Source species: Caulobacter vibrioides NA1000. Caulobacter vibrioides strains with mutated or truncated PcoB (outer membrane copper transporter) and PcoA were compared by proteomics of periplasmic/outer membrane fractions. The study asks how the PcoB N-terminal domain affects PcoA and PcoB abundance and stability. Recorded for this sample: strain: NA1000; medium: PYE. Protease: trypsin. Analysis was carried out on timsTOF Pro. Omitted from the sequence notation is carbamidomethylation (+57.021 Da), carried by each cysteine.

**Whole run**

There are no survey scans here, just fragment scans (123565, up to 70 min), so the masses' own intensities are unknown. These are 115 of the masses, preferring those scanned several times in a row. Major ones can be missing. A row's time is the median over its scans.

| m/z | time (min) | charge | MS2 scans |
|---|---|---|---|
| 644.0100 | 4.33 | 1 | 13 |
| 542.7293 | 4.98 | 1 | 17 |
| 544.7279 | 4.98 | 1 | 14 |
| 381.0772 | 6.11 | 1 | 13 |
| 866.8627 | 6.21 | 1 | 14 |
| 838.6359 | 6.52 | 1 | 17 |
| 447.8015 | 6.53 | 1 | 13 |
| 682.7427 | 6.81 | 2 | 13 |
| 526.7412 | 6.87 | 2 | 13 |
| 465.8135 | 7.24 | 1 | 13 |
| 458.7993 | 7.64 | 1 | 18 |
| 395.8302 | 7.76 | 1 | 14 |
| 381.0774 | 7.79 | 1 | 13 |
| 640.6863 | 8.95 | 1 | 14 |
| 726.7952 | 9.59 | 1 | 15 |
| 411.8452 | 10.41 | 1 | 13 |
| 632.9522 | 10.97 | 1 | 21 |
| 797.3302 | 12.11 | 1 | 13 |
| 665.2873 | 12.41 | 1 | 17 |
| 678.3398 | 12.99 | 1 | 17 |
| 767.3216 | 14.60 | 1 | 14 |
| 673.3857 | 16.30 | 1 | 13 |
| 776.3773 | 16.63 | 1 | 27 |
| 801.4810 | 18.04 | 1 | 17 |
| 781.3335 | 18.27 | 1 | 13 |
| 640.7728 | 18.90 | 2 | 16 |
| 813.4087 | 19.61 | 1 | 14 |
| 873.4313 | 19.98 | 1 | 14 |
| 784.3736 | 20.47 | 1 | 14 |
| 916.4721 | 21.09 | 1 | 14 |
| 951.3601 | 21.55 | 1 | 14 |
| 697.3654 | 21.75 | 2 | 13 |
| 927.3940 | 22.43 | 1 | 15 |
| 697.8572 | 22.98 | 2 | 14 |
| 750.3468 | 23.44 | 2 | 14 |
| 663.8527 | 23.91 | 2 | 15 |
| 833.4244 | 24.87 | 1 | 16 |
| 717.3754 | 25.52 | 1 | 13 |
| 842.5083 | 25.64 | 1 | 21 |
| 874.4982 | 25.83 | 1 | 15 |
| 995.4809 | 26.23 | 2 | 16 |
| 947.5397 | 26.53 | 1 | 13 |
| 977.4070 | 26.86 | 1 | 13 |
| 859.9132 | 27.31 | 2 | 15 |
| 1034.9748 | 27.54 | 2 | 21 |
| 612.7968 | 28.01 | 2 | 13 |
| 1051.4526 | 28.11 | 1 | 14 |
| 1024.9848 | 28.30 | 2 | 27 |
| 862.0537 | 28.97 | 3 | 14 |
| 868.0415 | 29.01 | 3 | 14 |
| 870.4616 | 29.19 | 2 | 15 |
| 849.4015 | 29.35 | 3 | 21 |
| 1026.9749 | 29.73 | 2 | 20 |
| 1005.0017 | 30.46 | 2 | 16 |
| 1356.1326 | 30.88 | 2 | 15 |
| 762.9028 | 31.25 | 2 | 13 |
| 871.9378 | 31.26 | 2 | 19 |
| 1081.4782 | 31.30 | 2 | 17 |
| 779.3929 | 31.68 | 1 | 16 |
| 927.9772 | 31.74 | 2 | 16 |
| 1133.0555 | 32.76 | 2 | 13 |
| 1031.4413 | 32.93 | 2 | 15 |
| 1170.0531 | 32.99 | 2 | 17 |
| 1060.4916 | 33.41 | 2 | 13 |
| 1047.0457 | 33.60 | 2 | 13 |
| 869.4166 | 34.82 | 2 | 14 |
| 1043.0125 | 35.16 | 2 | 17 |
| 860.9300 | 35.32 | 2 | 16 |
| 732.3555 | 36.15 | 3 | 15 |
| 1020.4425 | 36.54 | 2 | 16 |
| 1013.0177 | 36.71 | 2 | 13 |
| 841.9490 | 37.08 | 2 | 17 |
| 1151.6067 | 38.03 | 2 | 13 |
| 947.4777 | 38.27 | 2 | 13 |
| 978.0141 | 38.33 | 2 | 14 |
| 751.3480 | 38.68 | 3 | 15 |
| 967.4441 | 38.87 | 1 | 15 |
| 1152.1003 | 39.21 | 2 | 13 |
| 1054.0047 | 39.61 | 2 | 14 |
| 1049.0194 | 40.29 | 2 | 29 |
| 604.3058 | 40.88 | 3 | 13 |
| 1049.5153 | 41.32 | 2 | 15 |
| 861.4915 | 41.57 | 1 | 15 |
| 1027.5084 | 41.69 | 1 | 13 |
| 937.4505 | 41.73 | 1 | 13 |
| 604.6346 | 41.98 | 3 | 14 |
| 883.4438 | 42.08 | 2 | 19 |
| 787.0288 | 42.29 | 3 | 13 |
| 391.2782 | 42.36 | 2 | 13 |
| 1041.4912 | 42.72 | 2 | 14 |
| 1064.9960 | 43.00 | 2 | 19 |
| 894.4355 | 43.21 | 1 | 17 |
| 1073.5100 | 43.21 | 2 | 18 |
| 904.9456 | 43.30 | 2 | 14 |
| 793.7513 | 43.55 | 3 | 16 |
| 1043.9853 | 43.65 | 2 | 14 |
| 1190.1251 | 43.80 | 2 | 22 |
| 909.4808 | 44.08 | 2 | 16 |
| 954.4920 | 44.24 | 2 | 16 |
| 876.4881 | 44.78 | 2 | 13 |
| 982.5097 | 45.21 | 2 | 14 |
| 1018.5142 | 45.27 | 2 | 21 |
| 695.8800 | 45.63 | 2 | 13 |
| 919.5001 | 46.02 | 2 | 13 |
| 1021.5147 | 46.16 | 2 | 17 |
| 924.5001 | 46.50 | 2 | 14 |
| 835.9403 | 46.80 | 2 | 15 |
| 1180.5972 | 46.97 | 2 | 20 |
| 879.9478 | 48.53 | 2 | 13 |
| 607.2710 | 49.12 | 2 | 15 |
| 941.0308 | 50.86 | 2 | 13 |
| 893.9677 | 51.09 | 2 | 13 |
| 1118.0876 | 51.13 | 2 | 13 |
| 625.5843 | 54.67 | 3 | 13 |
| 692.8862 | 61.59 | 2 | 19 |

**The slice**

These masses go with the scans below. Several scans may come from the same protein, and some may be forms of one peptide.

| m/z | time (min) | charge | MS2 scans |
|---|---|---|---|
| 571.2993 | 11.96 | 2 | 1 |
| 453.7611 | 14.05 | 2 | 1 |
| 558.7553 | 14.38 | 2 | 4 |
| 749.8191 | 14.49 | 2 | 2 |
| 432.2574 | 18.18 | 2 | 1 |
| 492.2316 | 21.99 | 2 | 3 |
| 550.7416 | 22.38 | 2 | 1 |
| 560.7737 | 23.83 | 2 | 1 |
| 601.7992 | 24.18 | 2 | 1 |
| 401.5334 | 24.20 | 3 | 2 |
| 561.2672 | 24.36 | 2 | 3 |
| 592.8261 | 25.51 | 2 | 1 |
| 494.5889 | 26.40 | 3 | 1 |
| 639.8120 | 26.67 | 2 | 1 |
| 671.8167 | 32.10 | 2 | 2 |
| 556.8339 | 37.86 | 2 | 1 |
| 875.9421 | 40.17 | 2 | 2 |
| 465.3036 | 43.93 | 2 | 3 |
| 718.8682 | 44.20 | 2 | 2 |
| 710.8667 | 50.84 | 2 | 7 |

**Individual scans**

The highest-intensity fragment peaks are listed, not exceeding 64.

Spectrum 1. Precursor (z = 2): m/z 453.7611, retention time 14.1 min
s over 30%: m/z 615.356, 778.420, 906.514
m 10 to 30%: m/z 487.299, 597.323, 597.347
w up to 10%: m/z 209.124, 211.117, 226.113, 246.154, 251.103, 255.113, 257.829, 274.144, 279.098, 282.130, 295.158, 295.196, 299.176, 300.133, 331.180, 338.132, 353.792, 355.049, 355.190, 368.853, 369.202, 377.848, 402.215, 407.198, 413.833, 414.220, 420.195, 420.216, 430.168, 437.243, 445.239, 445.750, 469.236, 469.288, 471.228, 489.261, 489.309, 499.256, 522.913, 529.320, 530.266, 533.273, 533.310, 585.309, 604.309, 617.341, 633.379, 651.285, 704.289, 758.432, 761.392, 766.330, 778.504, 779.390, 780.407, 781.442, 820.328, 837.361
Call: KYQQLAR 0.95
Ion assignments: 246.154 -> y2; 487.299 -> y4; 615.356 -> y5; 778.420 -> y6; 469.288 -> y4-H2O; 761.392 -> y6-NH3; 402.215 -> b3-H2O; 530.266 -> b4-H2O; 906.514 -> precursor; 533.273 -> int YQQL

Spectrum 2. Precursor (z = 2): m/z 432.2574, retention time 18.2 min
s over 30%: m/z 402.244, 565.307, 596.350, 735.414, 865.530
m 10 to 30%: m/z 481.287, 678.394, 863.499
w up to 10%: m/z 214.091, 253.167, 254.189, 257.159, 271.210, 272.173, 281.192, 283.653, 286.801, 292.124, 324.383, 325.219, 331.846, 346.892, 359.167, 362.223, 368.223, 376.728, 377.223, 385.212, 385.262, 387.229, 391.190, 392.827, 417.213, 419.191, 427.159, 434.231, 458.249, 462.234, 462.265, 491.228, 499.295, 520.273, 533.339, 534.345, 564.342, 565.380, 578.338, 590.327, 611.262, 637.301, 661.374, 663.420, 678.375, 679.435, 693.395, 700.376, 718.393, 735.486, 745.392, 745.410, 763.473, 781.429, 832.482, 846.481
Call: KGLYGAVR 0.99
Ion assignments: 402.244 -> y4; 565.307 -> y5; 678.394 -> y6; 735.414 -> y7; 462.265 -> b4; 590.327 -> b6; 257.159 -> y2-NH3; 718.393 -> y7-NH3; 271.210 -> a3

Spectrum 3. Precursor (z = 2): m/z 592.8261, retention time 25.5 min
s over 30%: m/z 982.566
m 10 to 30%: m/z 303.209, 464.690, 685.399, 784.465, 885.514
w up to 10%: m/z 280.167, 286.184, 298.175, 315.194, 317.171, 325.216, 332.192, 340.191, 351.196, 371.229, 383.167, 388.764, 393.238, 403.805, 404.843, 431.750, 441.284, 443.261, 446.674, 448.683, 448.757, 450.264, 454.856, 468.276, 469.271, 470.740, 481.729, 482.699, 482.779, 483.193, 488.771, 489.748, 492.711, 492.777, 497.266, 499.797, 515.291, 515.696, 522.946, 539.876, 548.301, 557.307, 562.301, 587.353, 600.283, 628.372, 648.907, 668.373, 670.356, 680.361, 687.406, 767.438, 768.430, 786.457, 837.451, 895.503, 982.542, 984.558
Call: AMPTVGLPDKR 0.99
Ion assignments: 303.209 -> y2; 515.291 -> y4; 628.372 -> y5; 685.399 -> y6; 784.465 -> y7; 885.514 -> y8; 443.261 -> y8 2+; 982.566 -> y9; 557.307 -> y10 2+; 670.356 -> b7; 286.184 -> y2-NH3; 668.373 -> y6-NH3; 767.438 -> y7-NH3; 482.779 -> y9-H2O 2+; 548.301 -> y10-H2O 2+; 280.167 -> int PTV-H2O; 298.175 -> int PTV; 371.229 -> int TVGL

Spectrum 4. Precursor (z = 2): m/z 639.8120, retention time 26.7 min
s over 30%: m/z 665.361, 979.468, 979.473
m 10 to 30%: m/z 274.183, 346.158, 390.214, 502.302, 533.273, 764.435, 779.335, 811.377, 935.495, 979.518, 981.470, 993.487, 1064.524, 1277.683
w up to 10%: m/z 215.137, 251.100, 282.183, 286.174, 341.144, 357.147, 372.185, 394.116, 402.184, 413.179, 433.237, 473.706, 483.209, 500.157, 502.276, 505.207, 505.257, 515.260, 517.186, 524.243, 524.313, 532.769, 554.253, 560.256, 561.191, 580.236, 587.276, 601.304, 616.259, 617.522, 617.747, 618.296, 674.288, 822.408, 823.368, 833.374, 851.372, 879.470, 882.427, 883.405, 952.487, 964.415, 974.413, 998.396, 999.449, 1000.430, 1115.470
Call: no confident match

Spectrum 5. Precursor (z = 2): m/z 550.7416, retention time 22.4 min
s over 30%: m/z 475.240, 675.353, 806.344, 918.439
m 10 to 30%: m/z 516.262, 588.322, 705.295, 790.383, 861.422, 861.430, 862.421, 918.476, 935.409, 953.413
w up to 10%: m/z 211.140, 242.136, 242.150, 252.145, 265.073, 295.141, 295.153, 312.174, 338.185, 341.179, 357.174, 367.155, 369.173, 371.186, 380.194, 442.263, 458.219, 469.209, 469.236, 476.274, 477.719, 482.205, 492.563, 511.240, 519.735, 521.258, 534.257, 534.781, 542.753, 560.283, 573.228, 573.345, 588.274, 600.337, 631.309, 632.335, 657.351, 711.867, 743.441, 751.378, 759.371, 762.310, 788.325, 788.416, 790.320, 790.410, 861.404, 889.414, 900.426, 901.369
Call: FFTDDHYR 0.99
Ion assignments: 338.185 -> y2; 475.240 -> y3; 705.295 -> y5; 806.344 -> y6; 953.413 -> y7; 295.141 -> b2; 458.219 -> y3-NH3; 788.325 -> y6-H2O; 935.409 -> y7-H2O

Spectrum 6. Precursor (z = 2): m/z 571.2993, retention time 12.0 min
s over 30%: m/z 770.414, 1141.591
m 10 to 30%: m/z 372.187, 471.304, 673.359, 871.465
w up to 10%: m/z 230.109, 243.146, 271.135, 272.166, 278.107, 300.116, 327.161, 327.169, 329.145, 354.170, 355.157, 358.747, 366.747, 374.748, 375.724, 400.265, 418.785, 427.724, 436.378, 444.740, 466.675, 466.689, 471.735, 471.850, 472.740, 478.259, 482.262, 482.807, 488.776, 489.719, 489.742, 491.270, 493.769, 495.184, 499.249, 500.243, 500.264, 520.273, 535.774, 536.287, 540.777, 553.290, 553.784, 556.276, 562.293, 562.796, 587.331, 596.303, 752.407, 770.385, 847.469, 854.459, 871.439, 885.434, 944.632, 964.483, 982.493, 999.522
Call: AAQTPSDAKPR 0.99
Ion assignments: 400.265 -> y3; 471.304 -> y4; 673.359 -> y6; 770.414 -> y7; 871.465 -> y8; 999.522 -> y9; 500.264 -> y9 2+; 535.774 -> y10 2+; 271.135 -> b3; 372.187 -> b4; 556.276 -> b6; 752.407 -> y7-H2O; 427.724 -> y8-NH3 2+; 982.493 -> y9-NH3; 354.170 -> b4-H2O; 355.157 -> b4-NH3; 243.146 -> a3; 562.293 -> precursor-H2O 2+; 562.796 -> precursor-NH3 2+; 1141.591 -> precursor; 499.249 -> int PSDAK; 596.303 -> int PSDAKP

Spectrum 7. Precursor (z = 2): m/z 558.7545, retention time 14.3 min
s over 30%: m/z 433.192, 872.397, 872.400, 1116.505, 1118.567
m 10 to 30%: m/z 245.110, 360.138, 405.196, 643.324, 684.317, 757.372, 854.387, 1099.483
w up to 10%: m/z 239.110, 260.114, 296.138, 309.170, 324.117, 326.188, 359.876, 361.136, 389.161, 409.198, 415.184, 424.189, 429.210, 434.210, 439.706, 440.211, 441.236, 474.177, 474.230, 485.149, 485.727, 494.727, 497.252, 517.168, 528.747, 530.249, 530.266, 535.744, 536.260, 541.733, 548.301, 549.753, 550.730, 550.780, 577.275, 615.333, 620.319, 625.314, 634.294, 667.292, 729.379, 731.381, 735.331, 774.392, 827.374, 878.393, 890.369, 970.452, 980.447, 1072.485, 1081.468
Call: HTGHPLNDPE 0.99
Ion assignments: 245.110 -> y2; 360.138 -> y3; 474.177 -> y4; 684.317 -> y6; 878.393 -> y8; 439.706 -> y8 2+; 239.110 -> b2; 296.138 -> b3; 433.192 -> b4; 530.249 -> b5; 643.324 -> b6; 757.372 -> b7; 872.400 -> b8; 667.292 -> y6-NH3; 415.184 -> b4-H2O; 625.314 -> b6-H2O; 854.387 -> b8-H2O; 405.196 -> a4; 615.333 -> a6; 729.379 -> a7; 549.753 -> precursor-H2O 2+; 1116.505 -> precursor; 440.211 -> int PLND

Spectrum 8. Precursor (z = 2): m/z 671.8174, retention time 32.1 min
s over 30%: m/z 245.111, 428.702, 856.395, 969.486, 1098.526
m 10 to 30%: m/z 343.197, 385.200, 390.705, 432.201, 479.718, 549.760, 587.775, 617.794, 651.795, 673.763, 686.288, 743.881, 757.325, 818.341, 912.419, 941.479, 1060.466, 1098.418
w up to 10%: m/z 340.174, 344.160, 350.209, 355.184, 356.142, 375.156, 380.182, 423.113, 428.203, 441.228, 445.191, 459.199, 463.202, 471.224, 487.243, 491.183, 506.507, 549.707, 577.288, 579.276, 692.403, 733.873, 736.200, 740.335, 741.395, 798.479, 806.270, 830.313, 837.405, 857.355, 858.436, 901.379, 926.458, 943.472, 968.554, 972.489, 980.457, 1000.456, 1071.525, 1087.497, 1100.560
Call: GERDPMAVIEPE 0.99
Ion assignments: 245.111 -> y2; 487.243 -> y4; 1000.456 -> y9; 686.288 -> b6; 757.325 -> b7; 856.395 -> b8; 428.702 -> b8 2+; 969.486 -> b9; 1098.526 -> b10; 549.760 -> b10 2+; 356.142 -> y3-H2O; 941.479 -> a9

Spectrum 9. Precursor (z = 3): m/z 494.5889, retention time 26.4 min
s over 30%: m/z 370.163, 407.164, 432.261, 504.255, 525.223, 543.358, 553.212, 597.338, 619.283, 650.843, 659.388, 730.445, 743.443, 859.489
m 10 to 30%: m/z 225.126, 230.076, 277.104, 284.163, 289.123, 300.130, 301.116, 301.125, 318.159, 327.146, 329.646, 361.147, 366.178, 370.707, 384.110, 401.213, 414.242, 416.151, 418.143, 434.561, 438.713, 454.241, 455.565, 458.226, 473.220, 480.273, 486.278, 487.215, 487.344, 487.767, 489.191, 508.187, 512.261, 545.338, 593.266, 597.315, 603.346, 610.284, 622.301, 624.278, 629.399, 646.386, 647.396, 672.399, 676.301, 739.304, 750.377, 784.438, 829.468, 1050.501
Call: YHDHVSPTIWVK 0.99
Ion assignments: 432.261 -> y3; 545.338 -> y4; 646.386 -> y5; 743.443 -> y6; 301.125 -> b2; 416.151 -> b3; 553.212 -> b4; 277.104 -> b4 2+; 739.304 -> b6; 370.163 -> b6 2+; 1050.501 -> b9; 650.843 -> y11-H2O 2+; 361.147 -> b6-H2O 2+; 401.213 -> int TIW; 597.338 -> int PTIWV

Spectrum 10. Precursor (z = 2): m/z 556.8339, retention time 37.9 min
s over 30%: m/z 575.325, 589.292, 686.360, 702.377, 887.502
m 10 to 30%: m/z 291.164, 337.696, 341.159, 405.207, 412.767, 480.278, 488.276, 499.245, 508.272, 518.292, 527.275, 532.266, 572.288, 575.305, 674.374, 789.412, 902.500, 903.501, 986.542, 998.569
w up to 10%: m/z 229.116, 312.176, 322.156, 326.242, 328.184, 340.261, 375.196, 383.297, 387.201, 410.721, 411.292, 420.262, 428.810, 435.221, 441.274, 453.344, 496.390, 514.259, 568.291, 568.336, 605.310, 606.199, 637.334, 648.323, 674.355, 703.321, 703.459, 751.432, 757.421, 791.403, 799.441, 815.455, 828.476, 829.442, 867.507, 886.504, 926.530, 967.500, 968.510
Call: LLALLGPSGSGK 0.99
Ion assignments: 291.164 -> y3; 435.221 -> y5; 532.266 -> y6; 589.292 -> y7; 702.377 -> y8; 815.455 -> y9; 886.504 -> y10; 411.292 -> b4; 514.259 -> y6-H2O; 383.297 -> a4

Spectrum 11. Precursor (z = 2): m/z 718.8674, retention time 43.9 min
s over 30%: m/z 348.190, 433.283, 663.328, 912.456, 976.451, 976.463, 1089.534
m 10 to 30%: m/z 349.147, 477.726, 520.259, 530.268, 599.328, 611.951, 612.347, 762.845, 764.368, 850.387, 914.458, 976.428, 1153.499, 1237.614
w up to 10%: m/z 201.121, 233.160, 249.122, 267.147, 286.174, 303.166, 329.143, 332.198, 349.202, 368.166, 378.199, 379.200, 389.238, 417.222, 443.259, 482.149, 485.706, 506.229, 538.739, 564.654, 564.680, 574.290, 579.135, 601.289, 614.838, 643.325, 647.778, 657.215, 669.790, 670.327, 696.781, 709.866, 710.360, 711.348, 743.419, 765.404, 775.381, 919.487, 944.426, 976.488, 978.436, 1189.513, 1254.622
Call: TVFLPDTPFPM[Oxidation]R 0.70
Ion assignments: 663.328 -> y5; 764.368 -> y6; 976.451 -> y8; 1089.534 -> y9; 201.121 -> b2; 348.190 -> b3; 599.328 -> y5-CH4SO; 912.456 -> y8-CH4SO; 443.259 -> b4-H2O; 709.866 -> precursor-H2O 2+; 710.360 -> precursor-NH3 2+

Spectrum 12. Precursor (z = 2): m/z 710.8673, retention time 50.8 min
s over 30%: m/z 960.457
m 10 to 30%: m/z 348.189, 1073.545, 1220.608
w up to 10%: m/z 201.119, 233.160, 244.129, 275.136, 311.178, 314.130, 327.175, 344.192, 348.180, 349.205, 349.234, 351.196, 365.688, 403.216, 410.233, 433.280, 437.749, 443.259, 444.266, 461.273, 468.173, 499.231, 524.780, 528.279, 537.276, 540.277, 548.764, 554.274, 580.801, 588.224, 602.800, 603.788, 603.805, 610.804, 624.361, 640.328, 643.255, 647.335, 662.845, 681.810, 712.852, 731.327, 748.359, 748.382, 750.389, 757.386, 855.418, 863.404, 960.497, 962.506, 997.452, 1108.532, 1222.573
Call: TVFLPDTPFPMR 0.99
Ion assignments: 403.216 -> y3; 647.335 -> y5; 748.382 -> y6; 863.404 -> y7; 960.457 -> y8; 1073.545 -> y9; 537.276 -> y9 2+; 1220.608 -> y10; 610.804 -> y10 2+; 348.189 -> b3; 461.273 -> b4; 365.688 -> y6-H2O 2+; 528.279 -> y9-H2O 2+; 443.259 -> b4-H2O; 433.280 -> a4

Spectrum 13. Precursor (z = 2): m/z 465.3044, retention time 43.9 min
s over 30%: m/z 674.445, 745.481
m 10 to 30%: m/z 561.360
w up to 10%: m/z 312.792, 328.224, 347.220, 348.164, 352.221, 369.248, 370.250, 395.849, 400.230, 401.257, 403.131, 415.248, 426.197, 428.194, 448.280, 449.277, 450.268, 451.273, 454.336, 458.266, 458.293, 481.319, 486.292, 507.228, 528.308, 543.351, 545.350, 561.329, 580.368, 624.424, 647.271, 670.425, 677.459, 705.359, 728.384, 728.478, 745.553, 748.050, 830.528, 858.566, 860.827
Call: ALALLTSLK 0.99
Ion assignments: 448.280 -> y4; 561.360 -> y5; 674.445 -> y6; 745.481 -> y7; 858.566 -> y8; 369.248 -> b4; 543.351 -> y5-H2O; 328.224 -> int LLT

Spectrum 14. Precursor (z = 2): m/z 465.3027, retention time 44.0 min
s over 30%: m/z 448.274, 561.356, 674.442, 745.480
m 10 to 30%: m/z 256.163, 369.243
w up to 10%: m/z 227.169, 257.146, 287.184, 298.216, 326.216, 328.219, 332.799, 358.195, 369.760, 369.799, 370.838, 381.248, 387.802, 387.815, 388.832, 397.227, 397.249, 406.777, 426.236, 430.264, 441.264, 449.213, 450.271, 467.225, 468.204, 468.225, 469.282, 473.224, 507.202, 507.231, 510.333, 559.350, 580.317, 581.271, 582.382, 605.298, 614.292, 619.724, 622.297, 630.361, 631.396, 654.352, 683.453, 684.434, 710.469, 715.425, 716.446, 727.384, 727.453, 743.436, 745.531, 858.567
The same precursor as scan 13 and at about the same time. Shared peaks include that scan's b4, y4, y5, y6, y7 and y8.
Call: ALALLTSLK 0.99
Ion assignments: 448.274 -> y4; 561.356 -> y5; 674.442 -> y6; 745.480 -> y7; 858.567 -> y8; 256.163 -> b3; 369.243 -> b4; 430.264 -> y4-H2O; 727.453 -> y7-H2O; 328.219 -> int LLT

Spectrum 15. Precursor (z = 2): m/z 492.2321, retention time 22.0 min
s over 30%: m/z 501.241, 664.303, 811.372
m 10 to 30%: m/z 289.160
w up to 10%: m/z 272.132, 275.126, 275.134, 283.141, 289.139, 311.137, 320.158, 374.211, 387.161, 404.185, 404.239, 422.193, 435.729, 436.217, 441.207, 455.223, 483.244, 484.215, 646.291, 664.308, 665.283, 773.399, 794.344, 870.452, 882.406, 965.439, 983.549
Call: TAFYPDGGR 0.99
Ion assignments: 289.160 -> y3; 404.185 -> y4; 501.241 -> y5; 664.303 -> y6; 811.372 -> y7; 882.406 -> y8; 320.158 -> b3; 272.132 -> y3-NH3; 387.161 -> y4-NH3; 484.215 -> y5-NH3; 646.291 -> y6-H2O; 794.344 -> y7-NH3; 283.141 -> int FY-CO; 311.137 -> int FY

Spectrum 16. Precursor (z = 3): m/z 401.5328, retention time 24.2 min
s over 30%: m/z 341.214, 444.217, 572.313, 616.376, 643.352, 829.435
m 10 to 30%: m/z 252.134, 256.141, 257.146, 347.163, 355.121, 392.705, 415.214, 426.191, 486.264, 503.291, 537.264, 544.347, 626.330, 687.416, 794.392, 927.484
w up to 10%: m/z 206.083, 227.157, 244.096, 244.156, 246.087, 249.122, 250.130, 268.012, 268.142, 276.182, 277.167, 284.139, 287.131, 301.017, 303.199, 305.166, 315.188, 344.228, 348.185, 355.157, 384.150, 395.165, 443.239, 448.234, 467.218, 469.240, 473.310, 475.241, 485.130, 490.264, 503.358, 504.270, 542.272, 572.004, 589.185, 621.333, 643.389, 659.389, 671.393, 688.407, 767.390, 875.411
Call: FEPWAKPGDR 0.98
Ion assignments: 347.163 -> y3; 444.217 -> y4; 572.313 -> y5; 643.352 -> y6; 829.435 -> y7; 415.214 -> y7 2+; 626.330 -> y6-NH3; 448.234 -> b8-H2O 2+; 249.122 -> a2

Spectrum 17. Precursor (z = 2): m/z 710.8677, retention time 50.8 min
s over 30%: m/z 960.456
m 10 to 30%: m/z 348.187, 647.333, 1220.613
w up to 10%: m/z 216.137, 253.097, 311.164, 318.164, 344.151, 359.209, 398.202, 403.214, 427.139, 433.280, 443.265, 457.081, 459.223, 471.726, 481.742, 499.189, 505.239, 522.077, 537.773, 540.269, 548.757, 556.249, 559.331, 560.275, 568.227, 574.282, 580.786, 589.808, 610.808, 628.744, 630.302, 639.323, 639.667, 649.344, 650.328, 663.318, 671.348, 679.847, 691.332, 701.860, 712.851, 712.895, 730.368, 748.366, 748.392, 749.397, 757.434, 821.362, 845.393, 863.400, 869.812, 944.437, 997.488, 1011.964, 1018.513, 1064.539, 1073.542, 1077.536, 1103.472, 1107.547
The same precursor as scan 12 and at about the same time. Shared peaks include scan 12's y3, y5, y6, y7, y8, y9, y10 and y10 2+.
Call: TVFLPDTPFPMR 0.99
Ion assignments: 403.214 -> y3; 647.333 -> y5; 748.392 -> y6; 863.400 -> y7; 960.456 -> y8; 1073.542 -> y9; 1220.613 -> y10; 610.808 -> y10 2+; 348.187 -> b3; 1018.513 -> b9; 630.302 -> y5-NH3; 730.368 -> y6-H2O; 845.393 -> y7-H2O; 471.726 -> y8-H2O 2+; 443.265 -> b4-H2O; 701.860 -> precursor-H2O 2+

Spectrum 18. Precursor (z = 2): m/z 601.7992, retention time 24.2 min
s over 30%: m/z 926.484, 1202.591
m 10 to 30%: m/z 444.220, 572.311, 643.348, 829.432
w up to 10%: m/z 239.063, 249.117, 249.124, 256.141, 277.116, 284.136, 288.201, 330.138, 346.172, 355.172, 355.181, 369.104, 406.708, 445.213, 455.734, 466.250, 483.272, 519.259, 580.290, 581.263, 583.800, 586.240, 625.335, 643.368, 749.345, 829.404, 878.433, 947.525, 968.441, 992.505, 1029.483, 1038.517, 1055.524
Same neutral mass as scan 16, at another charge and at about the same time. The peaks in common include that scan's y4, y5, y6 and y7.
Call: FEPWAKPGDR 0.99
Ion assignments: 444.220 -> y4; 572.311 -> y5; 643.348 -> y6; 829.432 -> y7; 926.484 -> y8; 1055.524 -> y9; 277.116 -> b2; 330.138 -> y3-NH3; 625.335 -> y6-H2O; 406.708 -> y7-NH3 2+; 519.259 -> y9-H2O 2+; 249.124 -> a2; 346.172 -> a3; 1202.591 -> precursor; 284.136 -> int PW; 483.272 -> int PWAK

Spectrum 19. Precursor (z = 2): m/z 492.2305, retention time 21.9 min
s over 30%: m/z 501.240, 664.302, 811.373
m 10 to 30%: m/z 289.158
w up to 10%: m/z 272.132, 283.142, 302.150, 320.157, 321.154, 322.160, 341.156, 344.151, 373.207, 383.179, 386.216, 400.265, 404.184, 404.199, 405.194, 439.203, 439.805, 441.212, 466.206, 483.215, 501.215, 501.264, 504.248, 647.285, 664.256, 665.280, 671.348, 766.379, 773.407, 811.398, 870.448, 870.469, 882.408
The same precursor as scan 15 and at about the same time. Recurring here: scan 15's b3, y3, y4, y5, y6, y7 and y8.
Call: TAFYPDGGR 0.99
Ion assignments: 289.158 -> y3; 404.184 -> y4; 501.240 -> y5; 664.302 -> y6; 811.373 -> y7; 882.408 -> y8; 320.157 -> b3; 483.215 -> b4; 272.132 -> y3-NH3; 647.285 -> y6-NH3; 302.150 -> b3-H2O

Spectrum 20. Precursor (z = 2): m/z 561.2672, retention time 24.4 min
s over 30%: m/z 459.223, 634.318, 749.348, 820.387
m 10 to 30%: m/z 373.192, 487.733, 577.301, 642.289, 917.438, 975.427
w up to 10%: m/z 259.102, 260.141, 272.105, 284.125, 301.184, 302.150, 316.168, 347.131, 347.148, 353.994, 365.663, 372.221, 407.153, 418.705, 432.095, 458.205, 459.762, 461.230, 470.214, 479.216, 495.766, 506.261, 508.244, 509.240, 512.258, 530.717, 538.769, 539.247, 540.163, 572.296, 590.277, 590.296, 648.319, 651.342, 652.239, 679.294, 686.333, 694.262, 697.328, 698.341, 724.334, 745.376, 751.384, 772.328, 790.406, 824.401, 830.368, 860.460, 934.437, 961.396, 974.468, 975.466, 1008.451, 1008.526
Call: FGPAN[Deamidated]GAVMEK 0.99
Ion assignments: 506.261 -> y4; 577.301 -> y5; 634.318 -> y6; 749.348 -> y7; 820.387 -> y8; 917.438 -> y9; 459.223 -> y9 2+; 974.468 -> y10; 487.733 -> y10 2+; 302.150 -> b3; 975.427 -> b10; 479.216 -> y10-NH3 2+; 697.328 -> b8-H2O; 284.125 -> int PAN[Deamidated]; 975.466 -> y10 13C

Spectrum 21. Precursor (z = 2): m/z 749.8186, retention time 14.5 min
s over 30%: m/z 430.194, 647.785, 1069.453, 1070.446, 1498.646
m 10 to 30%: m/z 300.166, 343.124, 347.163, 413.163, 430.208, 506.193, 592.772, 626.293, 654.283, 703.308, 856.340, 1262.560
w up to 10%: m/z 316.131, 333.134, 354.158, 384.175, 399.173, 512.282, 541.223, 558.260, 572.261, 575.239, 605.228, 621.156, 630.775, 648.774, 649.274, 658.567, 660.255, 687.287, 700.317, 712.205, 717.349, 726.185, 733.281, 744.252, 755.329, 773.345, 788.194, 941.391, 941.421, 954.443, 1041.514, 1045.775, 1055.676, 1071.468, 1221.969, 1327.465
Call: DDRPAAEGEQPQGE 0.99
Ion assignments: 333.134 -> y3; 430.194 -> y4; 558.260 -> y5; 687.287 -> y6; 626.293 -> b6; 755.329 -> b7; 941.391 -> b9; 1069.453 -> b10; 647.785 -> b12 2+; 413.163 -> y4-NH3; 541.223 -> y5-NH3; 856.340 -> y8-NH3; 575.239 -> b11-NH3 2+; 1498.646 -> precursor

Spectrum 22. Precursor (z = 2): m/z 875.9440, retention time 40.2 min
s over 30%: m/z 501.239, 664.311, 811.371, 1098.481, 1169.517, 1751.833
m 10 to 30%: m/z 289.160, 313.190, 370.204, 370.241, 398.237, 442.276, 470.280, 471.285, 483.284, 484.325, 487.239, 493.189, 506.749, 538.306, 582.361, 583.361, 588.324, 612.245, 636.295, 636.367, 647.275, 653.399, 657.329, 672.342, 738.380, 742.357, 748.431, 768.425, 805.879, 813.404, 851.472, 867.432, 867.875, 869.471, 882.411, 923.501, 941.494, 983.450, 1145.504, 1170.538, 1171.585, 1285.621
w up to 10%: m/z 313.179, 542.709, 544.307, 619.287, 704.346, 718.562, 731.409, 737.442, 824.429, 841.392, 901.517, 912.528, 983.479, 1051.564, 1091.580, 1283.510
Compared with scan 15, the neutral mass is about 767.42 Da heavier. The peaks in common include that scan's y3, y5, y6, y7 and y8.
Call: VAVQAIADTAFYPDGGR 0.99
Ion assignments: 289.160 -> y3; 501.239 -> y5; 664.311 -> y6; 811.371 -> y7; 882.411 -> y8; 983.450 -> y9; 1098.481 -> y10; 1169.517 -> y11; 398.237 -> b4; 582.361 -> b6; 653.399 -> b7; 768.425 -> b8; 869.471 -> b9; 647.275 -> y6-NH3; 636.367 -> b7-NH3; 851.472 -> b9-H2O; 370.241 -> a4; 867.432 -> precursor-NH3 2+; 370.204 -> int AVQA

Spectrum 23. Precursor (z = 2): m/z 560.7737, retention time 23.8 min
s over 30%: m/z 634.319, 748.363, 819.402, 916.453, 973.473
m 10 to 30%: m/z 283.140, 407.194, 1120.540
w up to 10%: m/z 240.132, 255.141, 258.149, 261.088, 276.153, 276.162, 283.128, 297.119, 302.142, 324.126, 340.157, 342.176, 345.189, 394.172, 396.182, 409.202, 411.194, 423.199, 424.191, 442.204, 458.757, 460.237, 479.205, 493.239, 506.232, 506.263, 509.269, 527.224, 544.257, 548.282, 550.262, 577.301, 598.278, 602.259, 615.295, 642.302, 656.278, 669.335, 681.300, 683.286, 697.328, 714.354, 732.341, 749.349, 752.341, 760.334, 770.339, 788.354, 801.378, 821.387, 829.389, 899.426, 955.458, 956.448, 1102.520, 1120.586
Relative to scan 20, the neutral mass is about 0.99 Da lighter. The peaks in common include that scan's y4, y5 and y6. Moved by the same mass: that scan's y7 to 748.363, y8 to 819.402, y9 to 916.453, y10 to 973.473.
Call: FGPANGAVMEK 0.99
Ion assignments: 276.153 -> y2; 407.194 -> y3; 506.263 -> y4; 577.301 -> y5; 634.319 -> y6; 748.363 -> y7; 819.402 -> y8; 916.453 -> y9; 973.473 -> y10; 714.354 -> b8; 899.426 -> y9-NH3; 955.458 -> y10-H2O; 527.224 -> b6-NH3; 697.328 -> b8-NH3; 1120.540 -> precursor; 261.088 -> int ME; 283.140 -> int PAN; 340.157 -> int GPAN; 342.176 -> int NGAV; 411.194 -> int PANGA

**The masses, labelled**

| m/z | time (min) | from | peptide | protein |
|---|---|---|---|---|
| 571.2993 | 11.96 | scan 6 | AAQTPSDAKPR | N-acetylglucosamine-6-phosphate deacetylase (A0A0H3C4P8) |
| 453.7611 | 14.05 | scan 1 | KYQQLAR | DUF4167 domain-containing protein (A0A0H3C6N5) |
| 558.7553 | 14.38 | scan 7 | HTGHPLNDPE | ileS |
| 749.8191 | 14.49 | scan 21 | DDRPAAEGEQPQGE | DUF4167 domain-containing protein (A0A0H3C6N5) |
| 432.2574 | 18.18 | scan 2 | KGLYGAVR | ileS |
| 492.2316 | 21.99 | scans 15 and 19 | TAFYPDGGR | ileS |
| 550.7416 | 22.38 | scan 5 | FFTDDHYR | MmcQ/YjbR family DNA-binding protein (A0A0H3CBJ8) |
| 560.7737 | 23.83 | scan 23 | FGPANGAVMEK | ileS |
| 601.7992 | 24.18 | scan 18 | FEPWAKPGDR | ileS |
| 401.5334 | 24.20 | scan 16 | FEPWAKPGDR | ileS |
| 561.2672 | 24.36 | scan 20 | FGPAN[Deamidated]GAVMEK | ileS |
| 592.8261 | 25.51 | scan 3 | AMPTVGLPDKR | N-acetylglucosamine-6-phosphate deacetylase (A0A0H3C4P8) |
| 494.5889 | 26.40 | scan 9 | YHDHVSPTIWVK | ileS |
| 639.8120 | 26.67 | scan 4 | unknown | - |
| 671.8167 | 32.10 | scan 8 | GERDPMAVIEPE | DUF4167 domain-containing protein (A0A0H3C6N5) |
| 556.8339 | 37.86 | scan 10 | LLALLGPSGSGK | cysA |
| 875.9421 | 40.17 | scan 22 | VAVQAIADTAFYPDGGR | ileS |
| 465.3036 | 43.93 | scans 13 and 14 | ALALLTSLK | N-acetylglucosamine-6-phosphate deacetylase (A0A0H3C4P8) |
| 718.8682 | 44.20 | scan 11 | TVFLPDTPFPM[Oxidation]R (uncertain) | ileS, if the peptide is right |
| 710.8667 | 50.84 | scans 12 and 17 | TVFLPDTPFPMR | ileS |

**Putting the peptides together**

- Scans 1, 8 and 21: 3 peptides of DUF4167 domain-containing protein (CCNA_00920, A0A0H3C6N5). These scans cover residues 52-58, 235-248 and 272-283 of its 370 residues.
- Scans 2, 7, 9, 12, 15, 16, 17, 18, 19, 20, 22 and 23: 8 peptides of Isoleucine--tRNA ligase (ileS, Q9AAA5). These scans cover residues 14-25, 45-52, 217-228, 281-290, 410-420, 474-490 and 522-531 of its 969 residues. Scan 11 may belong here too.
- Scans 3, 6, 13 and 14: 3 peptides of N-acetylglucosamine-6-phosphate deacetylase (CCNA_00452, A0A0H3C4P8). These scans cover residues 35-45, 153-161 and 273-283 of its 378 residues.